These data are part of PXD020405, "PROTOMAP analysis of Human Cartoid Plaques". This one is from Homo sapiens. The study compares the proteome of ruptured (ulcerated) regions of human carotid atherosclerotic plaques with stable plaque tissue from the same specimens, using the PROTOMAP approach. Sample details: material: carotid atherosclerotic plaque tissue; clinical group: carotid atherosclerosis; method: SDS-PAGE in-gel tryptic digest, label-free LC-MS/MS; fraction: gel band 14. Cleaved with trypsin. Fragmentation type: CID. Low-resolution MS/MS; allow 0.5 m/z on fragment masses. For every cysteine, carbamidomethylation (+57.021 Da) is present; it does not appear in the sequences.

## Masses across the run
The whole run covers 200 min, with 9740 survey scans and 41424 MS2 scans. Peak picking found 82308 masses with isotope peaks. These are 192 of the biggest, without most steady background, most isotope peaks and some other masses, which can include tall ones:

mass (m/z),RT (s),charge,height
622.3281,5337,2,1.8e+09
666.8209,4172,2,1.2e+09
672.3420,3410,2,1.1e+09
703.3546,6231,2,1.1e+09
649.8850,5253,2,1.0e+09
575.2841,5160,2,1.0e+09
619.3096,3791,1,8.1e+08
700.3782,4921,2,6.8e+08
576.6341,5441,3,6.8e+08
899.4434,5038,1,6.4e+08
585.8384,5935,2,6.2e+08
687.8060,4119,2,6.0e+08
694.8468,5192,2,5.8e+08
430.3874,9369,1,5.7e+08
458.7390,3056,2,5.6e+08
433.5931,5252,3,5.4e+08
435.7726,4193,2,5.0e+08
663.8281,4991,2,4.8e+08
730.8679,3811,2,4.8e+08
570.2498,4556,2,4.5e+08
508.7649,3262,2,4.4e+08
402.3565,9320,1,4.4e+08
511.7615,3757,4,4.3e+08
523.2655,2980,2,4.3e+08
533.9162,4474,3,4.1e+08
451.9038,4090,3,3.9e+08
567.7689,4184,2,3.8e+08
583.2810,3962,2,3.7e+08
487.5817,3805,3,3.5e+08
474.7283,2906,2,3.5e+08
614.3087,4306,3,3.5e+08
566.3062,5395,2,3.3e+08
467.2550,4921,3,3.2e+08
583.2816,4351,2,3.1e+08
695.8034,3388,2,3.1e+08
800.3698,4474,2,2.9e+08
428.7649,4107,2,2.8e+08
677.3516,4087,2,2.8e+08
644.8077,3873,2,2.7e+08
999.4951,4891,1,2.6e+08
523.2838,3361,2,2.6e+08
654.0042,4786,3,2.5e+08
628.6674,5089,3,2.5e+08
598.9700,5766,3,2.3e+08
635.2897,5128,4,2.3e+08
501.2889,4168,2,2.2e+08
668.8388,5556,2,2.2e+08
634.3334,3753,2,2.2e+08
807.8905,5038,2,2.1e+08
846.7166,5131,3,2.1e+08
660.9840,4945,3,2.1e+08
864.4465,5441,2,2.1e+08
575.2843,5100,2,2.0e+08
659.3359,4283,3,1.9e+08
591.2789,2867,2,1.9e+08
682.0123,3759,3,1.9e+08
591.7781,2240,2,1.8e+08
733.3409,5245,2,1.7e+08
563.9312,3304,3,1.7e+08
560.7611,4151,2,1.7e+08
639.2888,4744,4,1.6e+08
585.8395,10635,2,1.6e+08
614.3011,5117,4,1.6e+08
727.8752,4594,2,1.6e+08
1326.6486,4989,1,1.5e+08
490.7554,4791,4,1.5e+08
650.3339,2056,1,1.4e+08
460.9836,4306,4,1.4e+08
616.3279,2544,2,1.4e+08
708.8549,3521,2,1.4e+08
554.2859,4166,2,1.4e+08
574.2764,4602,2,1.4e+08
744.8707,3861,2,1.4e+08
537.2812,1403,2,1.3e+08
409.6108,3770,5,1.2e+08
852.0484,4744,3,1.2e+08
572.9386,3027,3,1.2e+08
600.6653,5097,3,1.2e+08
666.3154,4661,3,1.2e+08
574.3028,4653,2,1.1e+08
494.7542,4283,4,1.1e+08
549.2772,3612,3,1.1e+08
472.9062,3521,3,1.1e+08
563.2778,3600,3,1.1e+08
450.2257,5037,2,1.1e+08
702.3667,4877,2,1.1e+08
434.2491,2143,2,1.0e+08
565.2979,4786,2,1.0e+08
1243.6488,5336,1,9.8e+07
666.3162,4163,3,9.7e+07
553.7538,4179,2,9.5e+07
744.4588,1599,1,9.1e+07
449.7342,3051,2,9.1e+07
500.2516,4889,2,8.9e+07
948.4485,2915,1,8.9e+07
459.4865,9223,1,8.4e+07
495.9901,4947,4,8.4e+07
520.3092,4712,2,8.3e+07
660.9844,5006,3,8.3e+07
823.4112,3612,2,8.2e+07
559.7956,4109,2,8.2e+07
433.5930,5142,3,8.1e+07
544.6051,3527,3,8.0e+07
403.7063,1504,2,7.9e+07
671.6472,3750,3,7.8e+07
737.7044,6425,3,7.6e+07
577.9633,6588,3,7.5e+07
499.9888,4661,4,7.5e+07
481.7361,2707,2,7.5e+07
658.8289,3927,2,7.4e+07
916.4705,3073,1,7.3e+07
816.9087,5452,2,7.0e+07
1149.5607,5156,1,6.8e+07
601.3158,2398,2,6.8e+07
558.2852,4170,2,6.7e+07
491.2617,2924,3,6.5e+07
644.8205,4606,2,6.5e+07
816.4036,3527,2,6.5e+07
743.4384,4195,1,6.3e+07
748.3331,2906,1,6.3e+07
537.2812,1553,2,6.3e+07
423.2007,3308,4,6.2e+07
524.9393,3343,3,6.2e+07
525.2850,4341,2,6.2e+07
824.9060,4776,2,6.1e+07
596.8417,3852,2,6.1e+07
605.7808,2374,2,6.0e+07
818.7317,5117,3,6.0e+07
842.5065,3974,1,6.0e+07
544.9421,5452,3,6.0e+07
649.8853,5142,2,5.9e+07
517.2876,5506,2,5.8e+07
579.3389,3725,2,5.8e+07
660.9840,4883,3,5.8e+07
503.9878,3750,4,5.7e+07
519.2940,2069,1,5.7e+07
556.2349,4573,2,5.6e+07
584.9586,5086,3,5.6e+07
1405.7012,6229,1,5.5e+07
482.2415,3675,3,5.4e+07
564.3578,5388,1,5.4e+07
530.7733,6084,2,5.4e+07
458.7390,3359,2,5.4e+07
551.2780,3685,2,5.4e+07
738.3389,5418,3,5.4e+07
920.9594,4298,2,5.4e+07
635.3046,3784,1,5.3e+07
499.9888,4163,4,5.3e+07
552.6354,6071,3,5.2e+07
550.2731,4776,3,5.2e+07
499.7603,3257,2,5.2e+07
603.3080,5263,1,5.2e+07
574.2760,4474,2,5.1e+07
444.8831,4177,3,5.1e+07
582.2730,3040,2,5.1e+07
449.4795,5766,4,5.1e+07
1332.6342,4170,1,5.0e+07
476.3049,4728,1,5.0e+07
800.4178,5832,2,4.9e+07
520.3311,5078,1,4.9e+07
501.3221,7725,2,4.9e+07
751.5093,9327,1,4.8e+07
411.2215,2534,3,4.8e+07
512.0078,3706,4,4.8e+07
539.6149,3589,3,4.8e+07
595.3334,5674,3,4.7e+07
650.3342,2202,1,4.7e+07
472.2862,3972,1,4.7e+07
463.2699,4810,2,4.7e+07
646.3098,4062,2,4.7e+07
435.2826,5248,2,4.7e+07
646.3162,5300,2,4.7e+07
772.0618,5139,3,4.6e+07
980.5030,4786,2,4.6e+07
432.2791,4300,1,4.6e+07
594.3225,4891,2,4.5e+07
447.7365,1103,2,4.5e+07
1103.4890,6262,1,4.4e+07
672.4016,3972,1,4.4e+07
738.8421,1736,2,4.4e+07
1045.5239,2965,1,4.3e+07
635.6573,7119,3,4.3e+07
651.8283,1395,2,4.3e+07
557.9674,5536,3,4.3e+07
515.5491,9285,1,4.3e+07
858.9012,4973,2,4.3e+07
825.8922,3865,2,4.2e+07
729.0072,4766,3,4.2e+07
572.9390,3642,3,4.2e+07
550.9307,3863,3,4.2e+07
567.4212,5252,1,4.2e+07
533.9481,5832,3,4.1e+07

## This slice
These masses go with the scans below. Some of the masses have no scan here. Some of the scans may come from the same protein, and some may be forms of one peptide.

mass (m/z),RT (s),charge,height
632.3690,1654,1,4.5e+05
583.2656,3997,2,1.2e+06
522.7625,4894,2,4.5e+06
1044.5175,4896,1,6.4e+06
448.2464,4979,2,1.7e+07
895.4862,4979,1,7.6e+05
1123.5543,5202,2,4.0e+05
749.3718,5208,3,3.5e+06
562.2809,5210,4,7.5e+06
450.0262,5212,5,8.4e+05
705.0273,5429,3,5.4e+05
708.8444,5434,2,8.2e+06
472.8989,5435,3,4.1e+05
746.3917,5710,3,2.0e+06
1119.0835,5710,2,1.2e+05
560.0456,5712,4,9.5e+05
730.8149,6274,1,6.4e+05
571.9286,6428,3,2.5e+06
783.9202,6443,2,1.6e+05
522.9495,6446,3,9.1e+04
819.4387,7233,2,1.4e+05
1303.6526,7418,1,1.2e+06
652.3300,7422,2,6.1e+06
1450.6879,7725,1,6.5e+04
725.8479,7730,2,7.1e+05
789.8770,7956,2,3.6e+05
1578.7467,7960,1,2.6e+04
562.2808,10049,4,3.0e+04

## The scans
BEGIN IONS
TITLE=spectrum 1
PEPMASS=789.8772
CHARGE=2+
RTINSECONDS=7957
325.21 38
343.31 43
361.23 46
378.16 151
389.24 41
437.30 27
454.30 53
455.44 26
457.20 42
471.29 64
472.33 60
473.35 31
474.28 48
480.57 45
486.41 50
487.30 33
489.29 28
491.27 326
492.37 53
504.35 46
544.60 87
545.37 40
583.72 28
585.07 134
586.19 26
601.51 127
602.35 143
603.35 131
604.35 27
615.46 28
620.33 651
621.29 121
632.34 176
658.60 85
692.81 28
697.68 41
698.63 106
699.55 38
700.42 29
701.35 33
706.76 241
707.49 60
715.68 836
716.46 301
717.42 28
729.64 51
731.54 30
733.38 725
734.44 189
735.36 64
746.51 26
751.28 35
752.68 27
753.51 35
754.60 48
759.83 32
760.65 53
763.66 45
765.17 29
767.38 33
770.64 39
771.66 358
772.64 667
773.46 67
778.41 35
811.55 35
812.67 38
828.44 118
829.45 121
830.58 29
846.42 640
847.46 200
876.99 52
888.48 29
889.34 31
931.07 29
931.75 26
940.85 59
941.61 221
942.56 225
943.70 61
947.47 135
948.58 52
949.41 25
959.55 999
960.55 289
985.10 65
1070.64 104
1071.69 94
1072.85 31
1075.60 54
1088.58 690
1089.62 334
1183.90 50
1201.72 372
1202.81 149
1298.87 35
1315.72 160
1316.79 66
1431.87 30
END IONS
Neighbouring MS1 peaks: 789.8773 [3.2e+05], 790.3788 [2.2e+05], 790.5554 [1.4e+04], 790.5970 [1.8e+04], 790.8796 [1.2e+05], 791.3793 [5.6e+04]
What each peak is:
b(8): 959.55
y(6): 733.38
b(9): 1088.58
y(5): 620.33
y(7) or b(7): 846.42
b(10): 1201.72
b(9) 13C: 1089.62
y(4): 491.27
b(8) 13C: 960.55
b(8)-NH3: 942.56
b(8)-H2O: 941.61
y(6) 13C: 734.44
b(5): 632.34
b(11): 1315.72
y(3): 378.16
b(10) 13C: 1202.81
y(5)-H2O: 602.35
y(8): 947.47
b(7)-NH3 or y(7)-NH3: 829.45
y(5) 13C: 621.29
b(7)-H2O or y(7)-H2O: 828.44
b(9)-H2O: 1070.64
b(11) 13C: 1316.79
b(8)-NH3 13C: 943.70
y(9): 1075.60
y(4) 13C: 492.37
y(8) 13C: 948.58
y(4)-NH3: 474.28
b(4): 504.35
b(3): 389.24
Likeliest peptide: QM[Oxidation]LDQTLLELNNM [0.99]

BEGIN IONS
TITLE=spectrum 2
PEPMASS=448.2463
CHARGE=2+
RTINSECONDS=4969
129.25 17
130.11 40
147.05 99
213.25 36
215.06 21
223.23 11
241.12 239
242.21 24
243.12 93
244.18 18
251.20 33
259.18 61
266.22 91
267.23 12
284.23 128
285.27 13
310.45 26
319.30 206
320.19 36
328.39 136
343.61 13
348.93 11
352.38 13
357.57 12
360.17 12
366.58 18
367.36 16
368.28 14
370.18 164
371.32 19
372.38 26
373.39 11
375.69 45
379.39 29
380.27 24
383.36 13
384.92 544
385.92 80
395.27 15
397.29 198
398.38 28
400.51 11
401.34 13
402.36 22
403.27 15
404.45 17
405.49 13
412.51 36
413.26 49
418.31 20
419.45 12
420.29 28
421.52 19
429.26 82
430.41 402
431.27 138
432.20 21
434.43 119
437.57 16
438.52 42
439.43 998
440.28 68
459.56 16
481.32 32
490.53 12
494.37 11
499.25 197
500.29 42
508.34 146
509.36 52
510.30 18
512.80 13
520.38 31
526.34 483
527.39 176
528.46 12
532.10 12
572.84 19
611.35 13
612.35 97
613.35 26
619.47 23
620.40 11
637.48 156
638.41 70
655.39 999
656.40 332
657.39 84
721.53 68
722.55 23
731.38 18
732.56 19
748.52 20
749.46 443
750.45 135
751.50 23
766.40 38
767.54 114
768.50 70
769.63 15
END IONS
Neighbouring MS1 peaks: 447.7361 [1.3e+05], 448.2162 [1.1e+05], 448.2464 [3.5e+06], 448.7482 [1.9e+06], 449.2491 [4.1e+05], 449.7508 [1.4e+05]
What each peak is:
y(5): 655.39
precursor-H2O(2+): 439.43
y(6)(2+): 384.92
y(4): 526.34
b(6): 749.46
y(5) 13C: 656.40
b(2): 241.12
y(5)-H2O(2+): 319.30
y(3): 397.29
b(4): 499.25
y(4) 13C: 527.39
b(3): 370.18
y(4)-H2O: 508.34
y(5)(2+): 328.39
y(2): 284.23
y(1): 147.05
b(5): 612.35
y(2)-H2O: 266.22
b(4) 13C: 500.29
y(1)-NH3: 130.11
a(2): 213.25
b(4)-H2O: 481.32
y(3) 13C: 398.38
b(5) 13C: 613.35
b(3) 13C: 371.32
Likeliest peptide: [Formyl]-VLEELHK [0.90]

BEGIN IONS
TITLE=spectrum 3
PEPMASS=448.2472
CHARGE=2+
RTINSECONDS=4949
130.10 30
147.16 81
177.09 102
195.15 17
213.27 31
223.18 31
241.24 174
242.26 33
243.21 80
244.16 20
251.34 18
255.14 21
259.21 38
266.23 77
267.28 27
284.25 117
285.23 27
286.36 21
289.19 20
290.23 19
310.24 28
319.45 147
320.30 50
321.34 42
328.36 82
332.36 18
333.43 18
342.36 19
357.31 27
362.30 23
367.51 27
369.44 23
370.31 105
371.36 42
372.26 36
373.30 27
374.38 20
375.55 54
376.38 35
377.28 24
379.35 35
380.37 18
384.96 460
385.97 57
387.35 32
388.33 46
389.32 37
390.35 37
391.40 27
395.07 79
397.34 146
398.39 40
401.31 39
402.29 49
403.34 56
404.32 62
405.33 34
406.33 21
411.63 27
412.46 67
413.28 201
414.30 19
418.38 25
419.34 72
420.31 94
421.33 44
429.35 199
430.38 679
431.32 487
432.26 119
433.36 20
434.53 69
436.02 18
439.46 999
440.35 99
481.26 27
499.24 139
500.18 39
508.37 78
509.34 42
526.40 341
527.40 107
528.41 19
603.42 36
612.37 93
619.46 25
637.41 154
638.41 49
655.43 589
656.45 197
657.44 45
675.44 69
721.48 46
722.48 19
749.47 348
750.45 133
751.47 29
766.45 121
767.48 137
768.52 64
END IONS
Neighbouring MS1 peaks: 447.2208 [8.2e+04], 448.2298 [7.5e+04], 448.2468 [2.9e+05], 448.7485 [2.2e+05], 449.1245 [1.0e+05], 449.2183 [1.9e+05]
Same precursor as scan 2 and at about the same time. Shared peaks include that scan's b(6), y(1), y(2), y(3), y(4), y(5), y(5)(2+) and y(6)(2+).
What each peak is:
precursor-H2O(2+): 439.46
y(5): 655.43
y(6)(2+): 384.96
b(6): 749.47
y(4): 526.40
y(5) 13C: 656.45
b(2): 241.24
y(5)-H2O: 637.41
y(3): 397.34
b(4): 499.24
y(2): 284.25
y(4) 13C: 527.40
b(3): 370.31
b(5): 612.37
y(5)(2+): 328.36
y(1): 147.16
y(4)-H2O: 508.37
y(2)-H2O: 266.23
y(3) 13C: 398.39
b(4) 13C: 500.18
y(3)-H2O: 379.35
a(2): 213.27
b(2)-H2O: 223.18
b(4)-H2O: 481.26
Likeliest peptide: [Formyl]-VLEELHK [0.85]

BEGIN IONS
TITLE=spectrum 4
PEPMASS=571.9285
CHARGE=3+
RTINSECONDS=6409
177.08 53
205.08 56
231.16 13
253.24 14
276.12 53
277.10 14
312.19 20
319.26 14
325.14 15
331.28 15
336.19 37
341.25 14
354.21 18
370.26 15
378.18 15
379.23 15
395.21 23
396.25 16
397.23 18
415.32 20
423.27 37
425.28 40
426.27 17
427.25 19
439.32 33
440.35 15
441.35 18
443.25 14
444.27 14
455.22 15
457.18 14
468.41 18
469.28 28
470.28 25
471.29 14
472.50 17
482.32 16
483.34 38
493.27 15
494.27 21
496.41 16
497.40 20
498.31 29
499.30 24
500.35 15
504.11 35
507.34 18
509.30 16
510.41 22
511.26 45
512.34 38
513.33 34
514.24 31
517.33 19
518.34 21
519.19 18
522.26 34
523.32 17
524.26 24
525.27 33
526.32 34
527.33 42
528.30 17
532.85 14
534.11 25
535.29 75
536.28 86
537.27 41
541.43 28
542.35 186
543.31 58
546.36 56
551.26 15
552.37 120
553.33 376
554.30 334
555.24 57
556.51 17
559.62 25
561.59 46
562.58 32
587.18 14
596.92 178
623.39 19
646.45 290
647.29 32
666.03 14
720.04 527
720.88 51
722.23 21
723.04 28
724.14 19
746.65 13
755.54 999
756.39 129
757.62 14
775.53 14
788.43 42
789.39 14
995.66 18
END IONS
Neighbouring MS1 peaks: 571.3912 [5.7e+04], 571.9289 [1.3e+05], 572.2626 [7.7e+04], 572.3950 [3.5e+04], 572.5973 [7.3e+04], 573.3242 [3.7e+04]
What each peak is: none
Likeliest peptide: none found

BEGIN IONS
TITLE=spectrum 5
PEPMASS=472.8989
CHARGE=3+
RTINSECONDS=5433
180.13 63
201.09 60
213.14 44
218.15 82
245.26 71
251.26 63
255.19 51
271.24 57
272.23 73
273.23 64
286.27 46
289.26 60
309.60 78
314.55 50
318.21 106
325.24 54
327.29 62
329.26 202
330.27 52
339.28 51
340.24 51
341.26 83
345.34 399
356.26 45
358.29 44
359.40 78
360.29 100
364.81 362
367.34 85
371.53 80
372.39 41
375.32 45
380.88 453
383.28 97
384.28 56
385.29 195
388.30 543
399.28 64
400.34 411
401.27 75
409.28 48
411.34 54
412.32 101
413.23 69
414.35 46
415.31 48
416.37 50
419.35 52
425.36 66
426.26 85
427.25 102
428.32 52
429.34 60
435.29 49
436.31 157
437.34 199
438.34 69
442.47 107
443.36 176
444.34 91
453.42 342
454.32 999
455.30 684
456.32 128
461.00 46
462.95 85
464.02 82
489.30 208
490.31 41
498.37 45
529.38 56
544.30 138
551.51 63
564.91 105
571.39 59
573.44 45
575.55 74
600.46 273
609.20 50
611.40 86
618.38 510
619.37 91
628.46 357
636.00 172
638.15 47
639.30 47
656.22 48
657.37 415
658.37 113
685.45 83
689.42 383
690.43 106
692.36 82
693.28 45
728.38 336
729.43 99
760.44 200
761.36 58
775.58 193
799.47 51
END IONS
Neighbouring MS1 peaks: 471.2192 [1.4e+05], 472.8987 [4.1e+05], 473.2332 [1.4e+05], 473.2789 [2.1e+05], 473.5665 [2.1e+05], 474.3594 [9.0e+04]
What each peak is:
y(6): 618.38
y(8)(2+): 380.88
b(6): 657.37
b(8)(2+): 400.34
y(7)(2+): 345.34
y(7): 689.42
b(7)(2+): 364.81
b(7): 728.38
y(5): 489.30
y(8): 760.44
y(9)(2+): 437.34
b(13)(2+): 636.00
b(5): 544.30
b(6) 13C: 658.37
y(7) 13C: 690.43
b(11)(2+): 564.91
y(4): 360.29
b(7) 13C: 729.43
y(6) 13C: 619.37
y(2): 218.15
y(3): 289.26
y(8) 13C: 761.36
y(3)-H2O: 271.24
b(8): 799.47
y(5) 13C: 490.31
Likeliest peptide: AEDS[Formyl]LLAAEEAAAK [0.70] or [Formyl]-AEDSLLAAEEAAAK [0.15]
Positional isomers that this scan does not fully resolve.

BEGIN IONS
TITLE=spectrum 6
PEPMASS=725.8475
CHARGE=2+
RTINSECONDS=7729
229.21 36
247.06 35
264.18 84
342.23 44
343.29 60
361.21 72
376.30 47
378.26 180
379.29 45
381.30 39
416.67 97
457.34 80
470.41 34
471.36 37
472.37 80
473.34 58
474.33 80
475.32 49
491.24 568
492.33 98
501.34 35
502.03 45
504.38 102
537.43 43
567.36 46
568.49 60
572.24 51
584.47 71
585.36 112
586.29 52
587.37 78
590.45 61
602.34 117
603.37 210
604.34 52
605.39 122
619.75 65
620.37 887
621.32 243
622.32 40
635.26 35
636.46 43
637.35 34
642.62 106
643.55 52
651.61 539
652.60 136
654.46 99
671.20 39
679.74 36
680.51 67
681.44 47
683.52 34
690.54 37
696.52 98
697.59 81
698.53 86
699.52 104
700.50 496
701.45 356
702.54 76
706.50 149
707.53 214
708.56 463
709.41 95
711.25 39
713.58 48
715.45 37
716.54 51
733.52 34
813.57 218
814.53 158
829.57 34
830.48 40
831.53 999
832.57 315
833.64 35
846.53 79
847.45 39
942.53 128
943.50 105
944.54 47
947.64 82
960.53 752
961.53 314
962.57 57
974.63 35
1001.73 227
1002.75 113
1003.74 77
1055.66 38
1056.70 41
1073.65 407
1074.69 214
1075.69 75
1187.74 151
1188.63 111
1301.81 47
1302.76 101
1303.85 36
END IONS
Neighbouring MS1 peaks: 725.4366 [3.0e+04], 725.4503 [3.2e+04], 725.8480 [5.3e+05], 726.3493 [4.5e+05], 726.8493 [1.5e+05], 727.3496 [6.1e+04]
Relative to scan 1, the neutral mass is about 128.06 Da lighter. Shared peaks include that scan's y(3), y(4), y(5), y(6) and y(8). Shifted by that mass: scan 1's b(4) to 376.30 (b(3) here), b(5) to 504.38 (b(4) here), b(8) to 831.53 (b(7) here), b(9) to 960.53 (b(8) here), b(10) to 1073.65 (b(9) here).
What each peak is:
b(7): 831.53
y(5): 620.37
b(8): 960.53
y(4): 491.24
b(6)-H2O: 700.50
b(9): 1073.65
b(7) 13C: 832.57
b(8) 13C: 961.53
y(5) 13C: 621.32
b(7)-H2O: 813.57
b(9) 13C: 1074.69
y(5)-NH3: 603.37
y(3): 378.26
b(10): 1187.74
b(8)-H2O: 942.53
b(5): 605.39
y(5)-H2O: 602.34
b(10) 13C: 1188.63
b(4): 504.38
y(4) 13C: 492.33
y(2): 264.18
y(8): 947.64
y(4)-NH3: 474.33
y(7): 846.53
b(5)-H2O: 587.37
y(3)-NH3: 361.21
y(5)-NH3 13C: 604.34
b(3): 376.30
b(11): 1301.81
y(3) 13C: 379.29
b(9)-NH3: 1056.70
y(7) 13C: 847.45
b(9)-H2O: 1055.66
y(6)-H2O: 715.45
y(7)-NH3: 829.57
y(6): 733.52
Likeliest peptide: M[Oxidation]LDQTLLELNNM [0.99]

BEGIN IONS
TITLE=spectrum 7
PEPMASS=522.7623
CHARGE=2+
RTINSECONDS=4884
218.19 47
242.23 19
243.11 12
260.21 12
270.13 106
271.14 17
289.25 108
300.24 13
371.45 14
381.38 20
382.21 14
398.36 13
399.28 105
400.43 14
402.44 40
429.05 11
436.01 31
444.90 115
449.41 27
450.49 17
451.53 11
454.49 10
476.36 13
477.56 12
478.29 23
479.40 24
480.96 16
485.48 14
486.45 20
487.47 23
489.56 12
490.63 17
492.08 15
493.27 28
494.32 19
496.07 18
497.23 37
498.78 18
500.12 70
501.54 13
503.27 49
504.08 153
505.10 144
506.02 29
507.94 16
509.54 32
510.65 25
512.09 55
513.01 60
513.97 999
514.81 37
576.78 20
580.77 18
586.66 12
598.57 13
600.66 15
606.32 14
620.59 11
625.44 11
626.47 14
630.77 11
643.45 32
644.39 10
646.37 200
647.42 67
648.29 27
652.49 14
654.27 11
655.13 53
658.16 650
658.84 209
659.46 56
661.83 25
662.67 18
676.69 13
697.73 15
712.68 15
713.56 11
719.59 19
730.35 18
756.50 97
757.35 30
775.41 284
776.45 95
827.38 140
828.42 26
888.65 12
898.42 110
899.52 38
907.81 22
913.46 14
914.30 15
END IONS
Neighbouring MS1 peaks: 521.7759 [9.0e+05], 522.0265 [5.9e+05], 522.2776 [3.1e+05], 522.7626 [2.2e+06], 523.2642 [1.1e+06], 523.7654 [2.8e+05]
What each peak is:
precursor-H2O(2+): 513.97
y(7): 775.41
y(6): 646.37
b(7): 827.38
y(8)(2+): 444.90
b(8): 898.42
y(3): 289.25
b(2): 270.13
b(3): 399.28
b(6): 756.50
y(7) 13C: 776.45
y(6) 13C: 647.42
y(2): 218.19
y(4): 402.44
b(8) 13C: 899.52
b(7) 13C: 828.42
b(3) 13C: 400.43
Likeliest peptide: [Formyl]-QLEEDIAAK [0.90]

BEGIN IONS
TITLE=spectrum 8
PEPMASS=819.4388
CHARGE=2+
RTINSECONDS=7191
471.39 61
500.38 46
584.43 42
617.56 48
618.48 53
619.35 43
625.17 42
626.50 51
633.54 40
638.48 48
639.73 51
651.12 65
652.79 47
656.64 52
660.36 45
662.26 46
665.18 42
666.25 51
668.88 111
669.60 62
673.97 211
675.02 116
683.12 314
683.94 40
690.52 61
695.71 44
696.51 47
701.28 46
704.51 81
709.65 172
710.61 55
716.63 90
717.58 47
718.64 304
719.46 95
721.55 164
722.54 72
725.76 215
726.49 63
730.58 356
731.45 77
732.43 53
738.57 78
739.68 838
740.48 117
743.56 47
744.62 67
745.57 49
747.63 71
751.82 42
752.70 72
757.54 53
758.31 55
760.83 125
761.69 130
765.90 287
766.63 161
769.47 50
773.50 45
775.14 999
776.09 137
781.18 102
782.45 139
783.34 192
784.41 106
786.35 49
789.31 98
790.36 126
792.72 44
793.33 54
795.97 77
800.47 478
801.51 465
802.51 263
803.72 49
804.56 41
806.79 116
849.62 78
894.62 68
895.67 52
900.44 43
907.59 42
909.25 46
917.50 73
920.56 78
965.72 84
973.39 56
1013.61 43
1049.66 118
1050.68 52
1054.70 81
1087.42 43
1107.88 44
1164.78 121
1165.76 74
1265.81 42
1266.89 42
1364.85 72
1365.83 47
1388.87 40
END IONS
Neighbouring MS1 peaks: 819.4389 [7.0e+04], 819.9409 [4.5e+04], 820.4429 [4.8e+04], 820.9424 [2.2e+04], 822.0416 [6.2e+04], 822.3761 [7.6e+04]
What each peak is:
b(14)(2+): 775.14
b(13)(2+): 739.68
b(12)(2+): 683.12
y(7): 718.64
b(6): 721.55
b(10): 1164.78
b(9): 1049.66
y(8): 789.31
y(7) 13C: 719.46
y(13)-H2O(2+) or b(6)-NH3: 704.51
y(10): 1054.70
b(7): 849.62
b(8): 920.56
b(10) 13C: 1165.76
b(12): 1364.85
b(6) 13C: 722.54
b(4): 471.39
b(9) 13C: 1050.68
b(12) 13C: 1365.83
Likeliest peptide: VLEELHKAEDSLLAA [0.99]

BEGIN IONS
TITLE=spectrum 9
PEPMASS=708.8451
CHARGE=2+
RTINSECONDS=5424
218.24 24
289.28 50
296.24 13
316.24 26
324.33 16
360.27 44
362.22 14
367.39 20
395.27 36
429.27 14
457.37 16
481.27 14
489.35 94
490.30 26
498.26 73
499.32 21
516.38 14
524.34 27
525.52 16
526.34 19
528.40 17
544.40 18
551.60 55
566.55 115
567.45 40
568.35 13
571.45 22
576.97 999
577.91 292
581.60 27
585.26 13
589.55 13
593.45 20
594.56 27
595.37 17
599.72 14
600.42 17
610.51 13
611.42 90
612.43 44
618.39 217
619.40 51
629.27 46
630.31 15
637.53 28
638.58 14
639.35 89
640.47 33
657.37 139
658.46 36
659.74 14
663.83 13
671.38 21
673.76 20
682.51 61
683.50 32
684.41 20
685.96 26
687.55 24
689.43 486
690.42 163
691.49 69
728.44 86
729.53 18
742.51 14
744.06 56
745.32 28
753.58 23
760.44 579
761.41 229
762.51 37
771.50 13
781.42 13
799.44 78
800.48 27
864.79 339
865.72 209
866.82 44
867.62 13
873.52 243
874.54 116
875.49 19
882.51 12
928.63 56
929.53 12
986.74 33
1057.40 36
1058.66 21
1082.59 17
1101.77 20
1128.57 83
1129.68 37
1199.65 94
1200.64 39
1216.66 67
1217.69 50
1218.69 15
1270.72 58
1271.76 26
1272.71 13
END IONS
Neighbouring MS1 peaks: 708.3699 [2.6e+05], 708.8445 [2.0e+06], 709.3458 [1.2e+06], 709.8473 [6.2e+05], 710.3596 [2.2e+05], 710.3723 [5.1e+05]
What each peak is:
y(8): 760.44
y(7): 689.43
y(9): 873.52
y(8) 13C: 761.41
y(6): 618.39
y(7) 13C: 690.42
b(6): 657.37
y(9) 13C: 874.54
b(12): 1199.65
y(5): 489.35
b(6)-H2O: 639.35
b(7): 728.44
b(11): 1128.57
b(8): 799.44
y(12): 1216.66
b(13): 1270.72
b(9): 928.63
y(6) 13C: 619.40
y(12) 13C: 1217.69
y(3): 289.28
y(4): 360.27
b(12) 13C: 1200.64
b(11) 13C: 1129.68
b(6) 13C: 658.46
b(10): 1057.40
b(6)-H2O 13C: 640.47
y(10): 986.74
b(8) 13C: 800.48
b(3): 316.24
y(5) 13C: 490.30
b(13) 13C: 1271.76
y(2): 218.24
y(7)-H2O: 671.38
y(11): 1101.77
b(7) 13C: 729.53
b(9) 13C: 929.53
Likeliest peptide: AEDS[Formyl]LLAAEEAAAK [0.80] or [Formyl]-AEDSLLAAEEAAAK [0.05]
Positional isomers that this scan does not fully resolve.

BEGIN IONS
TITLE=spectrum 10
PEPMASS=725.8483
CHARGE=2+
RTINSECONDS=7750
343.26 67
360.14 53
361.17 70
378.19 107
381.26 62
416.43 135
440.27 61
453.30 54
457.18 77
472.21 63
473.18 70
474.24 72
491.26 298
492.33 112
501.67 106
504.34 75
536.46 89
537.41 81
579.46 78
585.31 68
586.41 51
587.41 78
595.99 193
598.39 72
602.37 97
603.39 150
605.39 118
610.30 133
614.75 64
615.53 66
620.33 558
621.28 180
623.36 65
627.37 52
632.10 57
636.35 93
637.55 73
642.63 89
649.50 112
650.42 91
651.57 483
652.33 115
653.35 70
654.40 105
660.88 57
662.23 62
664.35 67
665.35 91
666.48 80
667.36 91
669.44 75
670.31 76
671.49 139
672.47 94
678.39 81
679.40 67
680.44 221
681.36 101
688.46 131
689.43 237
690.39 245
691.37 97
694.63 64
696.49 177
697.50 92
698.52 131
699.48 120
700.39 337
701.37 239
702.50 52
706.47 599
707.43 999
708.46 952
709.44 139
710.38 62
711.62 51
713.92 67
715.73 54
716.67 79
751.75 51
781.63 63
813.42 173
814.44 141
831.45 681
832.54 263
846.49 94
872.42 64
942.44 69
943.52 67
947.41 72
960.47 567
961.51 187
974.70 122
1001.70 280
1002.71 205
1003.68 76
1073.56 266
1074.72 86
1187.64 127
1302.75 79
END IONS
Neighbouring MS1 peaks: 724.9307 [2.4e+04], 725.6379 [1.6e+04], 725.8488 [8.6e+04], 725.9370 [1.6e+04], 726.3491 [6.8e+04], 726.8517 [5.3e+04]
Same precursor as scan 6 and at about the same time. The peaks in common include that scan's b(8), b(9), b(10), y(3), y(4), y(5), y(7) and y(8).
What each peak is:
b(7): 831.45
b(8): 960.47
y(5): 620.33
b(6)-H2O: 700.39
y(4): 491.26
b(9): 1073.56
b(7) 13C: 832.54
a(6): 690.39
b(8) 13C: 961.51
y(5) 13C: 621.28
b(7)-H2O: 813.42
b(10): 1187.64
b(5): 605.39
y(4) 13C: 492.33
y(3): 378.19
y(7): 846.49
b(9) 13C: 1074.72
b(5)-H2O: 587.41
b(4): 504.34
y(4)-NH3: 474.24
y(8): 947.41
y(3)-NH3: 361.17
y(4)-H2O: 473.18
b(8)-H2O: 942.44
y(3)-H2O: 360.14
Likeliest peptide: M[Oxidation]LDQTLLELNNM [0.99]

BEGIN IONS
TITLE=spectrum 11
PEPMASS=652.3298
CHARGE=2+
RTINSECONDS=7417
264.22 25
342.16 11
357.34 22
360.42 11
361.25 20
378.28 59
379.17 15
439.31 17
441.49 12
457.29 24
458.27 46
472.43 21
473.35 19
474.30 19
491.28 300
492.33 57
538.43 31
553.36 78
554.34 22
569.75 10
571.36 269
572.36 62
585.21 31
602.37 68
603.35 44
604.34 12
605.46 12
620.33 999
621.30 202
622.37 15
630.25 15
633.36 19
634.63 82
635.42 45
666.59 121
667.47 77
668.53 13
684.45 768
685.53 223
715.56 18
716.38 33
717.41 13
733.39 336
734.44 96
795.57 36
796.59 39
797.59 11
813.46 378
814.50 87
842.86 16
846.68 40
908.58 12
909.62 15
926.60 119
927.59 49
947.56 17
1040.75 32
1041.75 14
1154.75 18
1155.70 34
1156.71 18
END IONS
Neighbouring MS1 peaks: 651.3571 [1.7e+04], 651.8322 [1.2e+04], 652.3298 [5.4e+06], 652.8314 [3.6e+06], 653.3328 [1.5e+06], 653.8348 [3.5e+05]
Relative to scan 6, this peptide measures about 147.04 Da lighter. Recurring here: that scan's y(2), y(3), y(4), y(5) and y(6). Shifted by that mass: that scan's b(4) to 357.34 (b(3) here), b(5) to 458.27 (b(4) here), b(7) to 684.45 (b(6) here), b(8) to 813.46 (b(7) here), b(9) to 926.60 (b(8) here).
What each peak is:
y(5): 620.33
b(6): 684.45
b(7): 813.46
y(6): 733.39
y(4): 491.28
b(5): 571.36
b(6) 13C: 685.53
y(5) 13C: 621.30
b(8): 926.60
y(6) 13C: 734.44
b(7) 13C: 814.50
b(5)-H2O: 553.36
y(5)-H2O: 602.37
b(5) 13C: 572.36
y(3): 378.28
y(4) 13C: 492.33
b(8) 13C: 927.59
b(4): 458.27
b(7)-NH3: 796.59
b(7)-H2O: 795.57
y(6)-NH3: 716.38
b(9): 1040.75
y(2): 264.22
b(3): 357.34
y(3) 13C: 379.17
b(9) 13C: 1041.75
y(6)-NH3 13C: 717.41
b(7)-NH3 13C: 797.59
Likeliest peptide: LDQTLLELNNM [0.99]

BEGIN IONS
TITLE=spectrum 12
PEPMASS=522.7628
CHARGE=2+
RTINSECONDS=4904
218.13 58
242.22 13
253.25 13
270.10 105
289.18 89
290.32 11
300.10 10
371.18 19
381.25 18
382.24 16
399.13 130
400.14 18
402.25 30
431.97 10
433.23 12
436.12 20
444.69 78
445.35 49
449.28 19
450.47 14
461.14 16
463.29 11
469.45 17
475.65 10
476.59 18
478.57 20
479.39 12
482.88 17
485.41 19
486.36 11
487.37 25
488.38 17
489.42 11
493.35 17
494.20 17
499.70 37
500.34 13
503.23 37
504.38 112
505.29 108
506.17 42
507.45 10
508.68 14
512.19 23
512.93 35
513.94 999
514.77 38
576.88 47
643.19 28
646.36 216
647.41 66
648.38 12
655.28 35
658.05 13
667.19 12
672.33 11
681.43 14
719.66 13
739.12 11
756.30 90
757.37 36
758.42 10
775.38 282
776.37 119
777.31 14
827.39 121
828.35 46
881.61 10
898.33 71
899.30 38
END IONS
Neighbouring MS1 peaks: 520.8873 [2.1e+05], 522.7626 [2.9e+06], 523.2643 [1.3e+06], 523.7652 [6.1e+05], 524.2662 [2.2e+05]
The same precursor as scan 7 and at about the same time. The peaks in common include scan 7's b(7), b(8), y(2), y(3), y(4), y(6), y(7) and y(8)(2+).
What each peak is:
precursor-H2O(2+): 513.94
y(7): 775.38
y(6): 646.36
b(3): 399.13
b(7): 827.39
y(7) 13C: 776.37
b(2): 270.10
b(6): 756.30
y(3): 289.18
y(8)(2+): 444.69
b(8): 898.33
y(6) 13C: 647.41
y(2): 218.13
b(7) 13C: 828.35
b(8) 13C: 899.30
y(4): 402.25
b(5): 643.19
b(3) 13C: 400.14
Likeliest peptide: [Formyl]-QLEEDIAAK [0.85]

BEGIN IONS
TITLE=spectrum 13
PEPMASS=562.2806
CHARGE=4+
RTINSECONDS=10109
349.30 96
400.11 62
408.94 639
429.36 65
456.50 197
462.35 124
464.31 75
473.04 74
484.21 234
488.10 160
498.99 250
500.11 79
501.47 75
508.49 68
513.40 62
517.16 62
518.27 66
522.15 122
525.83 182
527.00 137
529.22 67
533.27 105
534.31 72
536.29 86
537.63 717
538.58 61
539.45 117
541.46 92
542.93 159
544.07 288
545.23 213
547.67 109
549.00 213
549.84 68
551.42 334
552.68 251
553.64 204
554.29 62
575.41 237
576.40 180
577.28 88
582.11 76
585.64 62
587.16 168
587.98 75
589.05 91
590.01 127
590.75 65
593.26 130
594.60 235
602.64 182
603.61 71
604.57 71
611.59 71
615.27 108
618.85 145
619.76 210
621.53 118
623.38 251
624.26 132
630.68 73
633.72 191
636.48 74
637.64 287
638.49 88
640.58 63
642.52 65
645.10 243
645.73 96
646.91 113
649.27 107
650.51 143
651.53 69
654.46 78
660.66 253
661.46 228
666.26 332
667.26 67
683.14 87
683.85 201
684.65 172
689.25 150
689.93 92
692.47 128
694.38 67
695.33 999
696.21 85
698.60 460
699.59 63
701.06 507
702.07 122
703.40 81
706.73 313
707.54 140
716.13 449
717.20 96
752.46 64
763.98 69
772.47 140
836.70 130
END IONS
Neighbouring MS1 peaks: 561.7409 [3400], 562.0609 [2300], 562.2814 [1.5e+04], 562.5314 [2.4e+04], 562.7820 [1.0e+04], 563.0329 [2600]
What each peak is:
y(11)(2+): 716.13
y(10)(2+): 666.26
b(5): 575.41
y(12)(2+): 772.47
y(13)(2+): 836.70
b(4): 462.35
b(3): 349.30
b(6): 703.40
y(5): 636.48
Likeliest peptide: NSFILQIVPCQYM[Oxidation]LQTM[Oxidation]K [0.45] or AGVDICRVSASWSYTAFVTR [0.15]
More than one peptide fits the precursor and some of the fragments.

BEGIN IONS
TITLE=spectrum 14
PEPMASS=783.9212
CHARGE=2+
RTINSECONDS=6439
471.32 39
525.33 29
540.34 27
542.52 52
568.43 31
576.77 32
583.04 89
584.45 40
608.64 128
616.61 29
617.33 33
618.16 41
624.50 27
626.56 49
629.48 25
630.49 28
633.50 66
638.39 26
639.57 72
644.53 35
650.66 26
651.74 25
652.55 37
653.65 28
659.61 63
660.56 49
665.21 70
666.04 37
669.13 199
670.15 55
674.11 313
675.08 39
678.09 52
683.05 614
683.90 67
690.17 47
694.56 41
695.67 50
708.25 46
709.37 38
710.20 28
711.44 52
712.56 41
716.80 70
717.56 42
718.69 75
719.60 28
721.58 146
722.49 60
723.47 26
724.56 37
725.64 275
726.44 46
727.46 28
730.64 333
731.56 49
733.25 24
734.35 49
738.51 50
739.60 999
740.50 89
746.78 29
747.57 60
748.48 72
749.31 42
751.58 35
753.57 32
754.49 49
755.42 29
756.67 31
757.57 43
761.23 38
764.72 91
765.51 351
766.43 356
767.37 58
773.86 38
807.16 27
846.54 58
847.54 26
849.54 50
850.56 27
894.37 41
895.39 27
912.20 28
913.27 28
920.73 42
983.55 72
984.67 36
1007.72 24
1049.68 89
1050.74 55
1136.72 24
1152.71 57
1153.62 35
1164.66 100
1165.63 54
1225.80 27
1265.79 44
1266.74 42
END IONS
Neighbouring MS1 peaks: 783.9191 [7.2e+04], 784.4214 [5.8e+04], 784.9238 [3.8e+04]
Compared with scan 8, the neutral mass is about 71.04 Da lighter. Recurring here: scan 8's b(4), b(6), b(7), b(8), b(9), b(10), b(12)(2+) and b(13)(2+). Moved by the same mass: scan 8's y(10) to 983.55 (y(9) here).
What each peak is:
b(13)(2+): 739.60
b(12)(2+): 683.05
y(13)-H2O(2+): 725.64
y(12)-H2O(2+): 669.13
b(6): 721.58
b(10): 1164.66
b(9): 1049.68
b(10)(2+): 583.04
y(9): 983.55
b(6) 13C: 722.49
y(8): 846.54
b(9) 13C: 1050.74
b(10) 13C: 1165.63
b(7): 849.54
b(8): 920.73
b(5): 584.45
b(4): 471.32
y(9) 13C: 984.67
b(7) 13C: 850.56
y(11): 1225.80
y(8) 13C: 847.54
Likeliest peptide: VLEELHKAEDSLLA [0.99]

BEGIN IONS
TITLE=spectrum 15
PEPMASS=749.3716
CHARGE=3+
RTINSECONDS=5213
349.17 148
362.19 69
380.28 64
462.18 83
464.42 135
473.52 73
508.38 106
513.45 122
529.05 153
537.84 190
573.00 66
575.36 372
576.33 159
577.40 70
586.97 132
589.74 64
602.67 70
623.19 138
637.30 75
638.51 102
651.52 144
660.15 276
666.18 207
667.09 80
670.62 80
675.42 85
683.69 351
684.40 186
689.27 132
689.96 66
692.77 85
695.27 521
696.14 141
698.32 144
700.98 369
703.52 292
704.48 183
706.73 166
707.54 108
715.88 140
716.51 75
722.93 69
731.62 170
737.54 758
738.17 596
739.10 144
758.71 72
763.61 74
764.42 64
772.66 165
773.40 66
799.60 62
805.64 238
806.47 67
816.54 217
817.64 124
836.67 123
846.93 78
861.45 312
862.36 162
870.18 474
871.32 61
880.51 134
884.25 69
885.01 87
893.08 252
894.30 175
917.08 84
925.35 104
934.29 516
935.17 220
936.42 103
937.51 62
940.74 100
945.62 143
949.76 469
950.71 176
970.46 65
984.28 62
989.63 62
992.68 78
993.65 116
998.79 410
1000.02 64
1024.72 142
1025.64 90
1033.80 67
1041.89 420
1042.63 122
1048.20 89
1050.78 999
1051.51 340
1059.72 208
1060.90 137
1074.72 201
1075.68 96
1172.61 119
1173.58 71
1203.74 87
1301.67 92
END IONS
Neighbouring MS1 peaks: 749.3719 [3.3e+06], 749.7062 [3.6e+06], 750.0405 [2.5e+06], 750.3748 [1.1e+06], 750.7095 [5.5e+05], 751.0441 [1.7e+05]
What each peak is:
b(17)(2+): 1050.78
y(15)(2+): 949.76
b(17)-H2O(2+): 1041.89
b(5): 575.36
b(6): 703.52
y(14)(2+): 893.08
b(7): 816.54
y(8): 1074.72
y(12)(2+): 772.66
b(5) 13C: 576.33
b(3): 349.17
y(11)(2+): 715.88
b(10)(2+): 586.97
b(7) 13C: 817.64
y(13)(2+): 836.67
b(10): 1172.61
y(8) 13C: 1075.68
b(4): 462.18
y(12)-H2O(2+): 763.61
b(10) 13C: 1173.58
b(7)-NH3: 799.60
Likeliest peptide: NSFILQIVPCQYM[Oxidation]LQTM[Oxidation]K [0.90]

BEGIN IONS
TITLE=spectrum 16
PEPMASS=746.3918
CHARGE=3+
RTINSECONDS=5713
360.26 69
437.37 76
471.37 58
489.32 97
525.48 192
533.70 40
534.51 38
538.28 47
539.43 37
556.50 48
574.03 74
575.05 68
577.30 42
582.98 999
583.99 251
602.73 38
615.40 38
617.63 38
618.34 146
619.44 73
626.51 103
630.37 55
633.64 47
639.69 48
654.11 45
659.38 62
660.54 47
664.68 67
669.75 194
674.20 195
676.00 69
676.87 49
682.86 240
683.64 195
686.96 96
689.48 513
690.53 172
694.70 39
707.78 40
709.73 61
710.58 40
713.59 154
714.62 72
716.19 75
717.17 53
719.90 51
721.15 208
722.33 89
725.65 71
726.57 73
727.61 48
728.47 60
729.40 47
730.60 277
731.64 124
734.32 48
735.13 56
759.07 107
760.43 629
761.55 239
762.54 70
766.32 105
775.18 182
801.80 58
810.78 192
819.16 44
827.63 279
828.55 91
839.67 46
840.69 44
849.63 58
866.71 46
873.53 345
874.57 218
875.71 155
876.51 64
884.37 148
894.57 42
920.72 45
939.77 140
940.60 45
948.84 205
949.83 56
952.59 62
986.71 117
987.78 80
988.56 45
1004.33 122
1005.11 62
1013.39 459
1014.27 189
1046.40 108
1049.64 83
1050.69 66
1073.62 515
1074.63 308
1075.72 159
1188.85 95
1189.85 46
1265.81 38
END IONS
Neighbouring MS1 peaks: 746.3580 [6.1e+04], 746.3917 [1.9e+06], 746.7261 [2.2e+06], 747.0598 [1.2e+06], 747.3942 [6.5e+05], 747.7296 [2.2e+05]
Against scan 8, the neutral mass is about 599.29 Da heavier. Recurring here: scan 8's b(7), b(9), b(12)(2+) and b(14)(2+).
What each peak is:
b(10)(2+): 582.98
y(8): 760.43
y(11): 1073.62
y(7): 689.48
y(19)(2+): 1013.39
y(9): 873.53
y(11) 13C: 1074.63
y(16)(2+): 827.63
b(13)-H2O(2+): 730.60
b(12)(2+): 682.86
y(8) 13C: 761.55
y(9) 13C: 874.57
y(18)(2+): 948.84
b(9)(2+): 525.48
b(15)(2+): 810.78
b(14)(2+): 775.18
y(7) 13C: 690.53
y(20)(3+): 713.59
y(17)(2+): 884.37
y(6): 618.34
b(17)(2+) or y(18)-H2O(2+): 939.77
y(10): 986.71
b(20)(2+): 1046.40
y(15)(2+): 759.07
b(11)(2+): 626.51
y(5): 489.32
b(9): 1049.64
y(10) 13C: 987.78
y(6) 13C: 619.44
y(4): 360.26
b(9) 13C: 1050.69
y(13)(2+): 659.38
b(7): 849.63
Likeliest peptide: VLEELHKAEDSLLAAEEAAAK [0.99]

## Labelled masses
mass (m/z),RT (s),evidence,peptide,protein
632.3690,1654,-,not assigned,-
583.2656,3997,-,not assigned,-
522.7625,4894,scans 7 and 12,[Formyl]-QLEEDIAAK,TPM1
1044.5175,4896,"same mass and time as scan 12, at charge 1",[Formyl]-QLEEDIAAK,TPM1
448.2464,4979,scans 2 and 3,[Formyl]-VLEELHK,TPM1
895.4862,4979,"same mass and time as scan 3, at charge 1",[Formyl]-VLEELHK,TPM1
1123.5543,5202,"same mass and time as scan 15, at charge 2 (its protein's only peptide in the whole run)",NSFILQIVPCQYM[Oxidation]LQTM[Oxidation]K,MED13L (rests on one peptide)
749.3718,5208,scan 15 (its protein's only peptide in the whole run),NSFILQIVPCQYM[Oxidation]LQTM[Oxidation]K,MED13L (rests on one peptide)
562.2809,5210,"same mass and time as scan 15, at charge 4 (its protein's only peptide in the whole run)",NSFILQIVPCQYM[Oxidation]LQTM[Oxidation]K,MED13L (rests on one peptide)
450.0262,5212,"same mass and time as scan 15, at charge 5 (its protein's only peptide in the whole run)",NSFILQIVPCQYM[Oxidation]LQTM[Oxidation]K,MED13L (rests on one peptide)
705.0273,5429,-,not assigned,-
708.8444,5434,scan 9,AEDS[Formyl]LLAAEEAAAK (site uncertain),TPM1
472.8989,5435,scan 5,AEDS[Formyl]LLAAEEAAAK (site uncertain),TPM1
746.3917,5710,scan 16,VLEELHKAEDSLLAAEEAAAK,TPM1
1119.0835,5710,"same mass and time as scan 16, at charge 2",VLEELHKAEDSLLAAEEAAAK,TPM1
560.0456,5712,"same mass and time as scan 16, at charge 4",VLEELHKAEDSLLAAEEAAAK,TPM1
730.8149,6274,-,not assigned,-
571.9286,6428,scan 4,not assigned,-
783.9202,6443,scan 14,VLEELHKAEDSLLA,TPM1
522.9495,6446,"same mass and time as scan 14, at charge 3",VLEELHKAEDSLLA,TPM1
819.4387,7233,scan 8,VLEELHKAEDSLLAA,TPM1
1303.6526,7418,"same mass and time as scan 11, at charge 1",LDQTLLELNNM,TPM1 (or a close relative)
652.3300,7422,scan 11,LDQTLLELNNM,TPM1 (or a close relative)
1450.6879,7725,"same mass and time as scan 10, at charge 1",M[Oxidation]LDQTLLELNNM,TPM1 (or a close relative)
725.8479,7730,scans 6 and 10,M[Oxidation]LDQTLLELNNM,TPM1 (or a close relative)
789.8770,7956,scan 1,QM[Oxidation]LDQTLLELNNM,TPM1 (or a close relative)
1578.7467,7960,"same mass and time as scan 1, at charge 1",QM[Oxidation]LDQTLLELNNM,TPM1 (or a close relative)
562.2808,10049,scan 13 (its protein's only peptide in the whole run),NSFILQIVPCQYM[Oxidation]LQTM[Oxidation]K (only a guess),"MED13L, if the peptide is right (rests on one peptide)"

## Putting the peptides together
- Scans 1, 6, 10 and 11: 3 peptides of Isoform 3 of Tropomyosin alpha-1 chain (TPM1, P09493-3). These scans cover residues 272-284 of its 284 residues. Each could also come from a close relative.
- Scans 2, 3, 5, 7, 8, 9, 12, 14 and 16: 6 peptides of Isoform 6 of Tropomyosin alpha-1 chain (TPM1, P09493-6). These scans cover residues 38-46 and 60-80 of its 284 residues.